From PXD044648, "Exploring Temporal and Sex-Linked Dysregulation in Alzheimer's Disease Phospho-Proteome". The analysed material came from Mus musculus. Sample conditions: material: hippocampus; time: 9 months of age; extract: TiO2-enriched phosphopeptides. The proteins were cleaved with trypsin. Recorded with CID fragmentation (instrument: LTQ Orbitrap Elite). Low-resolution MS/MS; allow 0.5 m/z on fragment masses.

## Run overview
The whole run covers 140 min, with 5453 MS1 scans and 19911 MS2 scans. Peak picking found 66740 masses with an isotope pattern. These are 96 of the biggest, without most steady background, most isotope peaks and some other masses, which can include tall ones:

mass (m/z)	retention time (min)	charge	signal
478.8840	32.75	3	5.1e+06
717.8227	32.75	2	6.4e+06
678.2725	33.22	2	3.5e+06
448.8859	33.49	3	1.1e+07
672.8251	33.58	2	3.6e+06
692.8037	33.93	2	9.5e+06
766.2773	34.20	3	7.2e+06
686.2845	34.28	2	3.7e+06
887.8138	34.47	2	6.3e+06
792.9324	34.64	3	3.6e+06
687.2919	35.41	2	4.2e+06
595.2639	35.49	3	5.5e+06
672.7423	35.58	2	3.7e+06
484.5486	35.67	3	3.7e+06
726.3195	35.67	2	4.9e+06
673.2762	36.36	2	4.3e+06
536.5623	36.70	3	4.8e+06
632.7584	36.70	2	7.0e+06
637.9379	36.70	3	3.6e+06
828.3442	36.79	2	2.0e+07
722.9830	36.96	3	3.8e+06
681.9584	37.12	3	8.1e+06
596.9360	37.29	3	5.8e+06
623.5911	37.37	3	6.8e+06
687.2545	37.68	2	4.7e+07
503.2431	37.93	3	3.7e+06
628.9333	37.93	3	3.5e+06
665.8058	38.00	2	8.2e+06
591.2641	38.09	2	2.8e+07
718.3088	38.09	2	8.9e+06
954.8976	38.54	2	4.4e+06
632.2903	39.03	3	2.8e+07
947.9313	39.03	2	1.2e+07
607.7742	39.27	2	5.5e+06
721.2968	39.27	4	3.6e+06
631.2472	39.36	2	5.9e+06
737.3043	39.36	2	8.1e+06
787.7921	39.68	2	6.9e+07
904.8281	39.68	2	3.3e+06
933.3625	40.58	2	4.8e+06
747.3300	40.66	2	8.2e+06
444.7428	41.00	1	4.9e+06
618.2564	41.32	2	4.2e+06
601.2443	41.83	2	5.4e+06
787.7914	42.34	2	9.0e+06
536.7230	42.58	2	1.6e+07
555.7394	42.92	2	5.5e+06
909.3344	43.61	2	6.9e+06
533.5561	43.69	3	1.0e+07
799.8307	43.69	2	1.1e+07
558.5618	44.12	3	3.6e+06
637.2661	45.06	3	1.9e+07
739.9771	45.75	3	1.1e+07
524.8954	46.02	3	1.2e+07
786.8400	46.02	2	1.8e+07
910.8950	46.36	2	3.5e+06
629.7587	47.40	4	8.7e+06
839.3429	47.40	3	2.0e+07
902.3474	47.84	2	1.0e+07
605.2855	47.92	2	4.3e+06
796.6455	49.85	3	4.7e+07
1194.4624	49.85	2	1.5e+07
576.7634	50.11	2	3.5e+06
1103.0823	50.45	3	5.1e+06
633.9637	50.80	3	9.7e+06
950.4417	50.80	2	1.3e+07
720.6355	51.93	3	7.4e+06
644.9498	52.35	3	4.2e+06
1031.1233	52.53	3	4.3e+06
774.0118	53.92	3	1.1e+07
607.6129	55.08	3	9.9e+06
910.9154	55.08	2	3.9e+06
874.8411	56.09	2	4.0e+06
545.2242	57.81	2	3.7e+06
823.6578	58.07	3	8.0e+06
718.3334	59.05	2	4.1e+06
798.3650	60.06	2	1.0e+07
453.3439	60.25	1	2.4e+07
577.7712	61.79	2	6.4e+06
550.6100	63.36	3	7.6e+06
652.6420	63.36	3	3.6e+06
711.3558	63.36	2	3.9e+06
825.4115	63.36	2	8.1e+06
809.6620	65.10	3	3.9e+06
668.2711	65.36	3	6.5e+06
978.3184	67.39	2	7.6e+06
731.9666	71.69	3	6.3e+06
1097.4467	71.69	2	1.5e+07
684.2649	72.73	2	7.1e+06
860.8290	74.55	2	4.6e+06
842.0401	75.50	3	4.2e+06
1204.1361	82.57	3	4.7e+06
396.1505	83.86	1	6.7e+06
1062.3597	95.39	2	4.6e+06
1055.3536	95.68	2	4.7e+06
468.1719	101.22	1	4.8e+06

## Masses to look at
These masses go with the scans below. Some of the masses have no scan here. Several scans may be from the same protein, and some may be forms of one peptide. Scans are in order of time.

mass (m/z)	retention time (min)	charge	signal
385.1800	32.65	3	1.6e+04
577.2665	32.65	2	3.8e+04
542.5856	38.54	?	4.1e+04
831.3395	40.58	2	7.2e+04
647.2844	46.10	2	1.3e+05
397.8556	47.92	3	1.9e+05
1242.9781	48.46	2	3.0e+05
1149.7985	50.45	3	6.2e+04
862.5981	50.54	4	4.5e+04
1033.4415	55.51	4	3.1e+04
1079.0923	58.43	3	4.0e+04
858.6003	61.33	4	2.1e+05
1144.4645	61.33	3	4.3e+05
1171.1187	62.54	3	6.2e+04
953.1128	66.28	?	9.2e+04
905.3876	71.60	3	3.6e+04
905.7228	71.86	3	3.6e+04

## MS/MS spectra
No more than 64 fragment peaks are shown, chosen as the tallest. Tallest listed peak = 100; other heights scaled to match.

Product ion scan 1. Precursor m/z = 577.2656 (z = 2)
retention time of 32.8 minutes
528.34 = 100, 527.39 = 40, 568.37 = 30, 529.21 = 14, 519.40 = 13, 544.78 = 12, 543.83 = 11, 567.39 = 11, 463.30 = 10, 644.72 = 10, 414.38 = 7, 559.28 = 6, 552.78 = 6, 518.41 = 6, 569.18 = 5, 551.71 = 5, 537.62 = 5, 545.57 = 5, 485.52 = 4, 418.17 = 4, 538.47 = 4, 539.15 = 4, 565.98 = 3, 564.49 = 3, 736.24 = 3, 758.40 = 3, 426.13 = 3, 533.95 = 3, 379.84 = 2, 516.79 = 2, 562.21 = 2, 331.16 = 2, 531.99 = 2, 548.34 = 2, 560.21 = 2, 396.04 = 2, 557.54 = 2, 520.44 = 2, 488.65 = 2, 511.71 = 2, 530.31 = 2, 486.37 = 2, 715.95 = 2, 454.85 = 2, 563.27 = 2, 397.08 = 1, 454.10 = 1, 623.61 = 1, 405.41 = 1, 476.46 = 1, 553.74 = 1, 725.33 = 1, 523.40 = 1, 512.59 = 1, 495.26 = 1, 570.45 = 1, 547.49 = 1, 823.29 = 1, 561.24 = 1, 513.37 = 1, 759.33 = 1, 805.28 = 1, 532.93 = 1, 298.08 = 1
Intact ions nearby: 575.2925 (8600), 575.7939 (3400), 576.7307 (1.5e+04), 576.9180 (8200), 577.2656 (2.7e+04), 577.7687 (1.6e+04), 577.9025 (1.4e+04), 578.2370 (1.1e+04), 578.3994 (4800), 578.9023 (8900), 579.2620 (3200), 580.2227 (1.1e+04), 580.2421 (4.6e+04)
Peptide call: LDS[Phospho]PSRSPSK - 98%
Source protein: Phospholipid transfer protein C2CD2L (C2cd2l, Q80X80)
Peak identities: [(331.16, "y3"), (396.04, "b3"), (418.17, "y4"), (463.30, "y8++"), (528.34, "prec-H3PO4++"), (562.21, "b5-H2O"), (568.37, "prec-H2O++"), (725.33, "b7-H3PO4"), (736.24, "b6"), (758.40, "y7"), (759.33, "y7 13C")]

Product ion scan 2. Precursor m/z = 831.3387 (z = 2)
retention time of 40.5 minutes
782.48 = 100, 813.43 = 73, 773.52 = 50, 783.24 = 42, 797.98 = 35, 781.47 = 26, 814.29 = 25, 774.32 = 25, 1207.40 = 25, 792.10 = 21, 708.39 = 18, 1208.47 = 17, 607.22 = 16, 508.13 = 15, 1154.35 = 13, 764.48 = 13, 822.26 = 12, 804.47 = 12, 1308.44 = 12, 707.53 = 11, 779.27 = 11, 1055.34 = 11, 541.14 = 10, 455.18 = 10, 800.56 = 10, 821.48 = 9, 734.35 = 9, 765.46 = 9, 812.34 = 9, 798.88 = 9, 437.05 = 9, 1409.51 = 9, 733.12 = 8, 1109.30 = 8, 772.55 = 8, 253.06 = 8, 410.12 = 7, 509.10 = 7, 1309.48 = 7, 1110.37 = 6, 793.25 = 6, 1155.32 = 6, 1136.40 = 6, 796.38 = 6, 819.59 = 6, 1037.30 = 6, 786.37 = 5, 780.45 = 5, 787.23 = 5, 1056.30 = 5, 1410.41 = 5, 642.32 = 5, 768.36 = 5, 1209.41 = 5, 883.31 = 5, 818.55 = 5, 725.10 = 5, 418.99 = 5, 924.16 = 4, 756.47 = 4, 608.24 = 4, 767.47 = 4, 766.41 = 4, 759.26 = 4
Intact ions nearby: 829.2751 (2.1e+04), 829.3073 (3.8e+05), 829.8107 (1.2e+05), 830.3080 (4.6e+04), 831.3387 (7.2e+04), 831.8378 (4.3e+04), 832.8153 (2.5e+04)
Peptide call: DHTTPS[Phospho]EN[Deamidated]GDVPSPK - 65%
Source protein: UPF0606 protein KIAA1549 (Kiaa1549, Q68FD9), if the peptide is right
Peak identities: [(253.06, "b2"), (410.12, "y4-H2O"), (437.05, "b4-H2O"), (455.18, "b4"), (642.32, "y6"), (773.52, "y14++"), (782.48, "prec-H3PO4++"), (796.38, "y8-H2O"), (822.26, "prec-H2O++"), (1037.30, "b10-H3PO4"), (1109.30, "y11-H3PO4"), (1136.40, "b11-H3PO4"), (1207.40, "y11"), (1208.47, "y11 13C"), (1308.44, "y12"), (1309.48, "y12 13C"), (1409.51, "y13"), (1410.41, "y13 13C")]

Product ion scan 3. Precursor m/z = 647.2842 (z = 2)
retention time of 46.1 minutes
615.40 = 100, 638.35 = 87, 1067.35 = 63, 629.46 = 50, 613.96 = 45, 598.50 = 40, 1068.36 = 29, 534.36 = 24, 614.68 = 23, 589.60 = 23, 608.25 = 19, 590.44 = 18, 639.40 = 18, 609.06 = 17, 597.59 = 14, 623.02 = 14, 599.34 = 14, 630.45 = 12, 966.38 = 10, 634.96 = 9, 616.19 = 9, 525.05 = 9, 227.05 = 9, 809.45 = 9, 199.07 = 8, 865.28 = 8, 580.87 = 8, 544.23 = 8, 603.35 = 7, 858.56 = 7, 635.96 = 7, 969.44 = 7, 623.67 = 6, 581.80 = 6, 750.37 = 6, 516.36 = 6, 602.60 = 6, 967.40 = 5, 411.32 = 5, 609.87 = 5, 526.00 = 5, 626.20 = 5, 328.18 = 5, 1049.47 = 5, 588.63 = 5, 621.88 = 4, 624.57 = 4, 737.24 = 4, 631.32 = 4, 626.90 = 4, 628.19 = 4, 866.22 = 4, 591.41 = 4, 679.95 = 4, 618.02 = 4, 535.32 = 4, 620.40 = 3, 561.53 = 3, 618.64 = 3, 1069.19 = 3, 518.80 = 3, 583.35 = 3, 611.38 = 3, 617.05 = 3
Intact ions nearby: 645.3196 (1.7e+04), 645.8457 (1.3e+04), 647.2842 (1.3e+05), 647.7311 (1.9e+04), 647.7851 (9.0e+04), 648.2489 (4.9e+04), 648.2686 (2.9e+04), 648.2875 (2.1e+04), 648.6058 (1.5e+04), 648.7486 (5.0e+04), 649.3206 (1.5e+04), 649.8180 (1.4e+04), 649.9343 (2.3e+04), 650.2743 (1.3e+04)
Peptide call: LITTDS[Phospho]DGTYK - 85% / LITTDSDGT[Phospho]YK - 10%
The fragments leave the site open.
Source protein: UPF0606 protein KIAA1549 (Kiaa1549, Q68FD9)
Peak identities, assuming the first: [(199.07, "a2"), (227.05, "b2"), (328.18, "b3"), (516.36, "a5"), (534.36, "y9++"), (544.23, "b5"), (583.35, "y5"), (598.50, "prec-H3PO4++"), (638.35, "prec-H2O++"), (750.37, "y6"), (865.28, "y7"), (866.22, "y7 13C"), (966.38, "y8 or b9-H2O"), (969.44, "y9-H3PO4"), (1049.47, "b10-H3PO4"), (1067.35, "y9"), (1068.36, "y9 13C")]

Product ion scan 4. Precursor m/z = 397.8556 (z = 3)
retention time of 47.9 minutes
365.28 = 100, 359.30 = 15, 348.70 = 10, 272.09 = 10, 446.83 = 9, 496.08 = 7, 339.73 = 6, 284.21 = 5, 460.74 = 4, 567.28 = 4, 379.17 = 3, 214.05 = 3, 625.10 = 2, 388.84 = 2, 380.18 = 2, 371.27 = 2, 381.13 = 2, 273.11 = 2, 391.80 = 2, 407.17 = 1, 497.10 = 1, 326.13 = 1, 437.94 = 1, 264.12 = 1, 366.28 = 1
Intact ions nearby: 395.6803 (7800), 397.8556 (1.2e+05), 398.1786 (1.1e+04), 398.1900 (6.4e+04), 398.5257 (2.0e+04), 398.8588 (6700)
Peptide call: [Acetyl]-EY[Phospho]LVGHVPR - 75%
Source protein: Uncharacterized protein (1700084C06Rik, Q9CVQ5), if the peptide is right
Peak identities: [(272.09, "y2"), (460.74, "b7++")]

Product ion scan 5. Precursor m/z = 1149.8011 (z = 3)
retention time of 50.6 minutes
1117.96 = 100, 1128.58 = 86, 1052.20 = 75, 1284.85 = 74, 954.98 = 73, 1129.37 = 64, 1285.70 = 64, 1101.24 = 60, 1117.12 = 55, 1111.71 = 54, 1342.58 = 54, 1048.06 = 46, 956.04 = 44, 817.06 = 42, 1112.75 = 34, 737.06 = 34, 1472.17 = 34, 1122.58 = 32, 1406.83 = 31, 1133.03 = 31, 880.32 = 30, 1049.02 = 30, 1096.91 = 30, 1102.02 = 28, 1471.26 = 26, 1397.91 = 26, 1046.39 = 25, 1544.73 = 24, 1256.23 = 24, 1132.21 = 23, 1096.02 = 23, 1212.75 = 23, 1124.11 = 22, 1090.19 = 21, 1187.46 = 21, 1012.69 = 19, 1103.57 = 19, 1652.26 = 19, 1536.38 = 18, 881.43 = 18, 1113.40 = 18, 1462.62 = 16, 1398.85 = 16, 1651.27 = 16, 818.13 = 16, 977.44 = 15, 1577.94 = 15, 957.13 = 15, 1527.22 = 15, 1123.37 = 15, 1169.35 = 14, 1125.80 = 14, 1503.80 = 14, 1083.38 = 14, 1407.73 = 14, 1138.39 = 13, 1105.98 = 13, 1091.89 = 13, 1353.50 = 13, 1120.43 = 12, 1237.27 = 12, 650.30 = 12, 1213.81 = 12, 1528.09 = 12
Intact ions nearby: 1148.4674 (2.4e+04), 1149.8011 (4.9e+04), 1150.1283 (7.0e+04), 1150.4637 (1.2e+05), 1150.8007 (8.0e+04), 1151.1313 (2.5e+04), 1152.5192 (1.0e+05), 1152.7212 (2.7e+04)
Peptide call: VPT[Phospho]EEEDGSSLEADM[Oxidation]EC[Carbamidomethyl]PNQRPTESSDVDK - 95%
Source protein: Heat shock protein 105 kDa (Hsph1, Q61699)
Peak identities: [(650.30, "y6"), (737.06, "y13++"), (817.06, "y14++"), (880.32, "y8 or b7"), (954.98, "y16++"), (977.44, "y9"), (1012.69, "y17++"), (1048.06, "y18++"), (1083.38, "a10"), (1117.12, "prec-H3PO4+++"), (1169.35, "y20++"), (1212.75, "y21++"), (1256.23, "y22++"), (1284.85, "y23++ or b22++"), (1353.50, "b12"), (1406.83, "y25++"), (1471.26, "y26++"), (1651.27, "b29++")]

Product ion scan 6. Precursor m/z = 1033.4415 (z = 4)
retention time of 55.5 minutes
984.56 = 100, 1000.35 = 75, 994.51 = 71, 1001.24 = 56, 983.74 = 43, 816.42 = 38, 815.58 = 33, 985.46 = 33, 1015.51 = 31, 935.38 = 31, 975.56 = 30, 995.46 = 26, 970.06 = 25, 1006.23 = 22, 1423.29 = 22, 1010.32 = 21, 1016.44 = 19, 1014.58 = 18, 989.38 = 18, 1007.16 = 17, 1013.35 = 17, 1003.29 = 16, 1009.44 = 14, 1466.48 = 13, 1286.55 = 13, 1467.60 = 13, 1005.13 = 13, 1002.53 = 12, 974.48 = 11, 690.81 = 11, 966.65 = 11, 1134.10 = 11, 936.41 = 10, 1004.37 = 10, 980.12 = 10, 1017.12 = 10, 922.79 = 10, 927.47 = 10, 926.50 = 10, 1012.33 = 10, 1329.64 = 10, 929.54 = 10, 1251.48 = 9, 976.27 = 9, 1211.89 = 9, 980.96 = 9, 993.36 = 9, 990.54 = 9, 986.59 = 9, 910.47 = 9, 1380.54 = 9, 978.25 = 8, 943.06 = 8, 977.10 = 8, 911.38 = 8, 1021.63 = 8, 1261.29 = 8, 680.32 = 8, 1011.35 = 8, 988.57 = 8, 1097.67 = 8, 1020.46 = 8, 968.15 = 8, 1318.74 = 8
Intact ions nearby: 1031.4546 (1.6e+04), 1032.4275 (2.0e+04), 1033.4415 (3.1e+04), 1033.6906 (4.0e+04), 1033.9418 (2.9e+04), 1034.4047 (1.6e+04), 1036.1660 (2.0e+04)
Peptide call: NIQQDNSEAGTQPQVQTDGQQTSQS[Phospho]PPS[Phospho]PELTSEESK - 20% / NIQQDNSEAGTQPQVQTDGQQTSQS[Phospho]PPSPELTSEES[Phospho]K - 20% / NIQQDNSEAGTQPQVQTDGQQTSQS[Phospho]PPSPELTS[Phospho]EESK - 15% / NIQQDNSEAGTQPQVQTDGQQTS[Phospho]QSPPS[Phospho]PELTSEESK - 5%
The fragments leave the site open.
Source protein: Heat shock protein 105 kDa (Hsph1, Q61699), if the peptide is right
Peak identities, assuming the first: [(680.32, "y6"), (690.81, "y12++"), (929.54, "b8"), (978.25, "b18++"), (1000.35, "b9"), (1001.24, "b9 13C"), (1097.67, "y20-H3PO4++"), (1261.29, "y22++"), (1286.55, "b12"), (1380.54, "y12"), (1423.29, "y25++")]

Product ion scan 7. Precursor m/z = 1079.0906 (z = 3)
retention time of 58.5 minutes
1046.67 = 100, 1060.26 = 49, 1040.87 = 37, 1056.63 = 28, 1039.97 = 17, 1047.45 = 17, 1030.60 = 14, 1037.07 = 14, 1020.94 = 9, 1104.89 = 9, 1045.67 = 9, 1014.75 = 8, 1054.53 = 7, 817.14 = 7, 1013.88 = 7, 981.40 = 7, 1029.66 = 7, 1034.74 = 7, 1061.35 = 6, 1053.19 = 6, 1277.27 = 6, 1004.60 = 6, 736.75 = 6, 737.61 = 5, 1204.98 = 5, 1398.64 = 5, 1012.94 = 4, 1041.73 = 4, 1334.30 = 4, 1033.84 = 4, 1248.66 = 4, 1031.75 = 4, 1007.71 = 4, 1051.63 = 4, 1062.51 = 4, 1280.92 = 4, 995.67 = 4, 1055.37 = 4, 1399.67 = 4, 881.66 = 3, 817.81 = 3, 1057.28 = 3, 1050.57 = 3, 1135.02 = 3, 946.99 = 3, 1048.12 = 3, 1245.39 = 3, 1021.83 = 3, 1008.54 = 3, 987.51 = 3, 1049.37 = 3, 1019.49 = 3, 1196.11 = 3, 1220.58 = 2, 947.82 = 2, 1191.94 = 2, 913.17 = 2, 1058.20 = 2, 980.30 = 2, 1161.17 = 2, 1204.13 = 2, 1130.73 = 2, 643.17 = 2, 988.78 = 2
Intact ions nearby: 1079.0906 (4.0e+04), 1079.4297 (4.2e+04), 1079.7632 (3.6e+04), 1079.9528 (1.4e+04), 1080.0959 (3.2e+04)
Peptide call: T[Phospho]EEEDGSSLEADMEC[Carbamidomethyl]PNQRPTESSDVDK - 75% / TEEEDGS[Phospho]SLEADMEC[Carbamidomethyl]PNQRPTESSDVDK - 10% / TEEEDGSS[Phospho]LEADMEC[Carbamidomethyl]PNQRPTESSDVDK - 5%
The fragments leave the site open.
Source protein: Heat shock protein 105 kDa (Hsph1, Q61699)
Peak identities, assuming the first: [(643.17, "b6-H3PO4"), (946.99, "y16++"), (1004.60, "y17++"), (1039.97, "y18++"), (1046.67, "prec-H3PO4+++"), (1104.89, "y19++"), (1161.17, "y20++"), (1245.39, "b12-H3PO4"), (1398.64, "y25++")]

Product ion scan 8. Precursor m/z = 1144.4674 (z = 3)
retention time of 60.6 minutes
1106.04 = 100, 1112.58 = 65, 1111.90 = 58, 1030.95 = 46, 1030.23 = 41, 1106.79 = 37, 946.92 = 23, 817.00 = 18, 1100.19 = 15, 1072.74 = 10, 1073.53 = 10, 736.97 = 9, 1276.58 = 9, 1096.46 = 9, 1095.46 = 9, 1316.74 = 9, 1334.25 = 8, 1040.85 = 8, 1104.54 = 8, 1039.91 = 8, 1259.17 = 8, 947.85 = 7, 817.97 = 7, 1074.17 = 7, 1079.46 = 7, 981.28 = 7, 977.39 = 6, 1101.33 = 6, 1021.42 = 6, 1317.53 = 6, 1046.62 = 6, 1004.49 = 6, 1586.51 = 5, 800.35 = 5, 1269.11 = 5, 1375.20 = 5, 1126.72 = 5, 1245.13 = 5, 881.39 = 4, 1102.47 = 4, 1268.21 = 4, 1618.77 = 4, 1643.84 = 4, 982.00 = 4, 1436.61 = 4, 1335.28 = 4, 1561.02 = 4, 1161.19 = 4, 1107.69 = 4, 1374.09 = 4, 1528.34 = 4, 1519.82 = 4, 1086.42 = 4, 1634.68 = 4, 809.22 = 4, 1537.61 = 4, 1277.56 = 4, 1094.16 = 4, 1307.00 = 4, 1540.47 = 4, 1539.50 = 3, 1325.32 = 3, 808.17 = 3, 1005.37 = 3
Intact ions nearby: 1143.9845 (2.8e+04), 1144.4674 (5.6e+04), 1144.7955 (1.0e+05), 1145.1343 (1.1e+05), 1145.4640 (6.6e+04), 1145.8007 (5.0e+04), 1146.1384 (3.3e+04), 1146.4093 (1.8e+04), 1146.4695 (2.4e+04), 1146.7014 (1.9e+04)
Peptide call: VPTEEEDGS[Phospho]SLEADMEC[Carbamidomethyl]PNQRPTESSDVDK - 45% / VPTEEEDGSS[Phospho]LEADMEC[Carbamidomethyl]PNQRPTESSDVDK - 35% / VPT[Phospho]EEEDGSSLEADMEC[Carbamidomethyl]PNQRPTESSDVDK - 10%
The fragments leave the site open.
Source protein: Heat shock protein 105 kDa (Hsph1, Q61699)
Peak identities, assuming the first: [(736.97, "y13++ or y19+++"), (800.35, "b7"), (817.00, "y14++"), (881.39, "y15++"), (946.92, "y16++"), (977.39, "y9"), (1004.49, "y17++"), (1030.95, "y18-H2O++"), (1095.46, "y19-H2O++"), (1104.54, "y19++"), (1111.90, "prec-H3PO4+++"), (1161.19, "y20++"), (1276.58, "b22++"), (1316.74, "y23++"), (1374.09, "y24++"), (1539.50, "b14"), (1540.47, "b14 13C")]

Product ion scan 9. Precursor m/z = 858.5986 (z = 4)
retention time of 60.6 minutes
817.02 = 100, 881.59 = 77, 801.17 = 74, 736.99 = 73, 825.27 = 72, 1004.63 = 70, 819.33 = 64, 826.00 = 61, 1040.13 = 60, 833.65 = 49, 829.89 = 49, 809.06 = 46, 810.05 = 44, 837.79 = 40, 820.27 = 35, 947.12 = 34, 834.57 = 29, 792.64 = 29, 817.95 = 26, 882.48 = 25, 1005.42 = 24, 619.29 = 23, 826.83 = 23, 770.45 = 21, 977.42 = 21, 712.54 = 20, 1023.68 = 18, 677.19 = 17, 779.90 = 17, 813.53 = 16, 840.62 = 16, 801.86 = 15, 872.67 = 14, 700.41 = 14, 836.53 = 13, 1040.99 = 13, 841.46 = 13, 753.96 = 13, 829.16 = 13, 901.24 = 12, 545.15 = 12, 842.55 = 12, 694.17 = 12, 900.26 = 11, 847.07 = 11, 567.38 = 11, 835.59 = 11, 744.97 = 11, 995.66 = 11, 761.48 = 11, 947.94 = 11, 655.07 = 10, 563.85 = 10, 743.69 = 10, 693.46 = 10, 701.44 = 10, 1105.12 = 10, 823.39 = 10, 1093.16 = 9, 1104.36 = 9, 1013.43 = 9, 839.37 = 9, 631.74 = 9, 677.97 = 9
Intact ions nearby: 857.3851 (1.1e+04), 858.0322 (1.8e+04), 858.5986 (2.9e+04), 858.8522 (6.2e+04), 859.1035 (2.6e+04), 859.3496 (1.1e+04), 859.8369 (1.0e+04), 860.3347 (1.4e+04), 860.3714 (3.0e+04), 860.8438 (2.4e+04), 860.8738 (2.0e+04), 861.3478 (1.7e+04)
Peptide call: VPTEEEDGS[Phospho]SLEADMEC[Carbamidomethyl]PNQRPTESSDVDK - 35% / VPTEEEDGSS[Phospho]LEADMEC[Carbamidomethyl]PNQRPTESSDVDK - 30% / VPT[Phospho]EEEDGSSLEADMEC[Carbamidomethyl]PNQRPTESSDVDK - 25%
The fragments leave the site open.
Source protein: Heat shock protein 105 kDa (Hsph1, Q61699)
Peak identities, assuming the first: [(736.99, "y19+++ or y13++"), (817.02, "y14++"), (839.37, "b8-H2O"), (881.59, "y15++"), (900.26, "b16++"), (947.12, "y16++"), (977.42, "y9"), (1004.63, "y17++"), (1013.43, "b10-H3PO4"), (1040.13, "y18++"), (1104.36, "y19++")]

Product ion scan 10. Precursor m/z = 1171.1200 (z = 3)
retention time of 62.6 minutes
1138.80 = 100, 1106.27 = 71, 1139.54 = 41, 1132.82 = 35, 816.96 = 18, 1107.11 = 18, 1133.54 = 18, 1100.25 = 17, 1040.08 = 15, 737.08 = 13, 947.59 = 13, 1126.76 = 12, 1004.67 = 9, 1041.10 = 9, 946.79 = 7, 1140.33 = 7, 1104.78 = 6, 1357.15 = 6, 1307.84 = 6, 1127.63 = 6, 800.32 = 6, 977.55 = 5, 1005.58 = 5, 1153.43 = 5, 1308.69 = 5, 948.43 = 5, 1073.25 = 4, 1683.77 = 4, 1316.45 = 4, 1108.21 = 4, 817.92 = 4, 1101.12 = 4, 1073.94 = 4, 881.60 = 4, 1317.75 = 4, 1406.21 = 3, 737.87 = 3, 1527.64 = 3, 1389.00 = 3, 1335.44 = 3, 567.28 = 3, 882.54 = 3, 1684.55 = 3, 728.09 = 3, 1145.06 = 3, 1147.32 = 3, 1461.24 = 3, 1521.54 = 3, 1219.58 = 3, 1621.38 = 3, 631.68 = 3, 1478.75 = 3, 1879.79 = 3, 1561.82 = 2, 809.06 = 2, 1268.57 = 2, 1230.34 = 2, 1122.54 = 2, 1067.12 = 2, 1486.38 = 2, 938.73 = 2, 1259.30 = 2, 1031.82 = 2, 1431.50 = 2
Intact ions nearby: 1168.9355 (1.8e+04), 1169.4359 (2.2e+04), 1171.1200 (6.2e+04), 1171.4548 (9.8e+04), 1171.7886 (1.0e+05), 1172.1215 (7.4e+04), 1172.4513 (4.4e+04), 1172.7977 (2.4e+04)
Peptide call: VPTEEEDGS[Phospho]S[Phospho]LEADMEC[Carbamidomethyl]PNQRPTESSDVDK - 80% / VPT[Phospho]EEEDGSS[Phospho]LEADMEC[Carbamidomethyl]PNQRPTESSDVDK - 10%
The fragments leave the site open.
Source protein: Heat shock protein 105 kDa (Hsph1, Q61699)
Peak identities, assuming the first: [(567.28, "y10++"), (737.08, "y13++ or y19+++"), (800.32, "b7"), (816.96, "y14++"), (881.60, "y15++"), (977.55, "y9"), (1004.67, "y17++"), (1040.08, "y18++"), (1133.54, "y10"), (1138.80, "prec-H3PO4+++"), (1316.45, "b22++"), (1335.44, "b12-H3PO4"), (1431.50, "b24++"), (1478.75, "y25++"), (1521.54, "b14-H3PO4"), (1879.79, "b16")]

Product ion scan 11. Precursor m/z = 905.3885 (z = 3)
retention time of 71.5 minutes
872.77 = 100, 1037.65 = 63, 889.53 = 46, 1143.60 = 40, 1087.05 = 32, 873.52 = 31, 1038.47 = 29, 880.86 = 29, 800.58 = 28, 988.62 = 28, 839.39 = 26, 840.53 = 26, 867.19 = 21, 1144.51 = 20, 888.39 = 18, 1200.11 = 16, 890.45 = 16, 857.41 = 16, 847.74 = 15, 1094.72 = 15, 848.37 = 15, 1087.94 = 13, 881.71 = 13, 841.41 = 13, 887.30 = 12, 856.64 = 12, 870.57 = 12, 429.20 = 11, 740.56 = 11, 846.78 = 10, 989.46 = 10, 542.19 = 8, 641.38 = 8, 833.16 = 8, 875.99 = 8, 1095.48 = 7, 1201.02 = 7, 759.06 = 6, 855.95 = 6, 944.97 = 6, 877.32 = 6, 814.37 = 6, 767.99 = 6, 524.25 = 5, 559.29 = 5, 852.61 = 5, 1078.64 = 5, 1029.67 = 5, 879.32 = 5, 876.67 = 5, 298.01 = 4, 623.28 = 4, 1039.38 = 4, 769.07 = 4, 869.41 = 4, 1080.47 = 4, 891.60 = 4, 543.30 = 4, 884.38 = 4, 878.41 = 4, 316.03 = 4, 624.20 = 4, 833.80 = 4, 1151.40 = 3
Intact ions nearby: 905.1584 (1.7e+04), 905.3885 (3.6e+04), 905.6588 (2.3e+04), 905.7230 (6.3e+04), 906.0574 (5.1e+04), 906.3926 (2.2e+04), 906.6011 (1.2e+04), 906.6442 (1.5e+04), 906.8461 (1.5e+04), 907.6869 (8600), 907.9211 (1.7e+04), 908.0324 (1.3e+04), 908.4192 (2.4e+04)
Peptide call: DTVIIVSEPS[Phospho]EDEES[Phospho]HDLPSVTR - 55% / DTVIIVS[Phospho]EPSEDEES[Phospho]HDLPSVTR - 10% / DTVIIVS[Phospho]EPS[Phospho]EDEESHDLPSVTR - 5%
The fragments leave the site open.
Source protein: SWI/SNF-related matrix-associated actin-dependent regulator of chromatin subfamily A containing DEAD/H box 1 (Smarcad1, Q04692), if the peptide is right
Peak identities, assuming the first: [(316.03, "b3"), (429.20, "b4"), (524.25, "b5-H2O"), (559.29, "y5"), (641.38, "b6"), (800.58, "y20+++"), (839.39, "b8-H2O"), (846.78, "b15-H3PO4++"), (857.41, "b8"), (867.19, "y22+++"), (872.77, "prec-H3PO4+++"), (880.86, "y14++"), (944.97, "y16-H3PO4++"), (988.62, "y17-H3PO4++"), (1029.67, "b18-H3PO4++"), (1037.65, "y17++"), (1087.05, "y18++"), (1094.72, "y19-H3PO4++"), (1143.60, "y19++"), (1200.11, "y20++")]

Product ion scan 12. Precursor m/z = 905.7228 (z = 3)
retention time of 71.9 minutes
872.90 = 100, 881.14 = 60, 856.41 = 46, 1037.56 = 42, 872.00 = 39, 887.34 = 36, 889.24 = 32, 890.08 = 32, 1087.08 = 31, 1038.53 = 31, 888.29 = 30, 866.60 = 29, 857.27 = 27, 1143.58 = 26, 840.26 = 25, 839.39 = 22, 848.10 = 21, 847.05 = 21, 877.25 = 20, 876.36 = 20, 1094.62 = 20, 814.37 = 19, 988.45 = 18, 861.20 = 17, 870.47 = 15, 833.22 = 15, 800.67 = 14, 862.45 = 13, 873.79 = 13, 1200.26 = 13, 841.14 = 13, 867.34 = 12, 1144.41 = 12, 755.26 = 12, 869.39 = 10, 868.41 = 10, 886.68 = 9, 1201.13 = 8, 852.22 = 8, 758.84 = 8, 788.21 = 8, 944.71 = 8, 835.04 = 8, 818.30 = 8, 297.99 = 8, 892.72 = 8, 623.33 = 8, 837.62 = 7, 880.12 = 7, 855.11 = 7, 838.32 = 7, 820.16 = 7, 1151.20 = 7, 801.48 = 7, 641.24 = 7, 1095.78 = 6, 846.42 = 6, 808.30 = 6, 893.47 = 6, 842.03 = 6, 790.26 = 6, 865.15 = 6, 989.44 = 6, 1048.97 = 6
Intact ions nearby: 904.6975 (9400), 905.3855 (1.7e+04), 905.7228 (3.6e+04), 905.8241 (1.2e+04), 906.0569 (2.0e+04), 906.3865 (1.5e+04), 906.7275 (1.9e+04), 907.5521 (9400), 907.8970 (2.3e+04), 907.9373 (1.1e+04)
Peptide call: DTVIIVS[Phospho]EPSEDEESHDLPS[Phospho]VTR via the M+1 peak - 40% / DTVIIVS[Phospho]EPSEDEESHDLPSVT[Phospho]R via the M+1 peak - 25% / DTVIIVSEPSEDEES[Phospho]HDLPS[Phospho]VTR via the M+1 peak - 5% / DTVIIVSEPS[Phospho]EDEESHDLPS[Phospho]VTR via the M+1 peak - 5%
The fragments leave the site open.
Source protein: SWI/SNF-related matrix-associated actin-dependent regulator of chromatin subfamily A containing DEAD/H box 1 (Smarcad1, Q04692), if the peptide is right
Peak identities, assuming the first: [(297.99, "b3-H2O"), (623.33, "b6-H2O"), (641.24, "b6"), (790.26, "b7-H2O"), (808.30, "b7"), (839.39, "b8-H3PO4"), (847.05, "b15-H2O++"), (867.34, "y7"), (872.90, "prec-H3PO4+++"), (889.24, "y15++"), (988.45, "y17-H3PO4++"), (1037.56, "y17++"), (1087.08, "y18++ or b19++"), (1094.62, "y19-H3PO4++"), (1143.58, "y19++"), (1151.20, "y20-H3PO4++"), (1200.26, "y20++")]

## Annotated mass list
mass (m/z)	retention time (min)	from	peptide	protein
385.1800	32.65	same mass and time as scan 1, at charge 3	LDS[Phospho]PSRSPSK	C2cd2l
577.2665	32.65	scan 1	LDS[Phospho]PSRSPSK	C2cd2l
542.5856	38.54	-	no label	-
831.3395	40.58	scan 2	DHTTPS[Phospho]EN[Deamidated]GDVPSPK (uncertain)	Kiaa1549, if the peptide is right
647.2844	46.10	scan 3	LITTDS[Phospho]DGTYK (site uncertain)	Kiaa1549
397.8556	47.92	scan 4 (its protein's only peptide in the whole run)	[Acetyl]-EY[Phospho]LVGHVPR (uncertain)	Uncharacterized protein (Q9CVQ5), if the peptide is right (rests on one peptide)
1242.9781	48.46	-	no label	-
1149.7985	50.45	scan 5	VPT[Phospho]EEEDGSSLEADM[Oxidation]EC[Carbamidomethyl]PNQRPTESSDVDK	Hsph1
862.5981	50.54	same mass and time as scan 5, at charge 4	VPT[Phospho]EEEDGSSLEADM[Oxidation]EC[Carbamidomethyl]PNQRPTESSDVDK	Hsph1
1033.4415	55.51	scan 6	NIQQDNSEAGTQPQVQTDGQQTSQS[Phospho]PPS[Phospho]PELTSEESK (only a guess)	Hsph1, if the peptide is right
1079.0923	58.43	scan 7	T[Phospho]EEEDGSSLEADMEC[Carbamidomethyl]PNQRPTESSDVDK (site uncertain)	Hsph1
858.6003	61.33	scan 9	VPTEEEDGS[Phospho]SLEADMEC[Carbamidomethyl]PNQRPTESSDVDK (site uncertain)	Hsph1
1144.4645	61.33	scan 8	VPTEEEDGS[Phospho]SLEADMEC[Carbamidomethyl]PNQRPTESSDVDK (site uncertain)	Hsph1
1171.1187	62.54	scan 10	VPTEEEDGS[Phospho]S[Phospho]LEADMEC[Carbamidomethyl]PNQRPTESSDVDK (site uncertain)	Hsph1
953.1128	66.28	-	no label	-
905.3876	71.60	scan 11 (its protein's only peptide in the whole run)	DTVIIVSEPS[Phospho]EDEES[Phospho]HDLPSVTR (uncertain)	Smarcad1, if the peptide is right (rests on one peptide)
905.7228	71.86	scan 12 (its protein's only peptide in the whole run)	DTVIIVS[Phospho]EPSEDEESHDLPS[Phospho]VTR via the M+1 peak (only a guess)	Smarcad1, if the peptide is right (rests on one peptide)

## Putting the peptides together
- Scans 5, 7, 8, 9 and 10: 2 peptides of Heat shock protein 105 kDa (Hsph1, Q61699). These scans cover residues 501-530 of its 858 residues. Scan 6 may belong here too.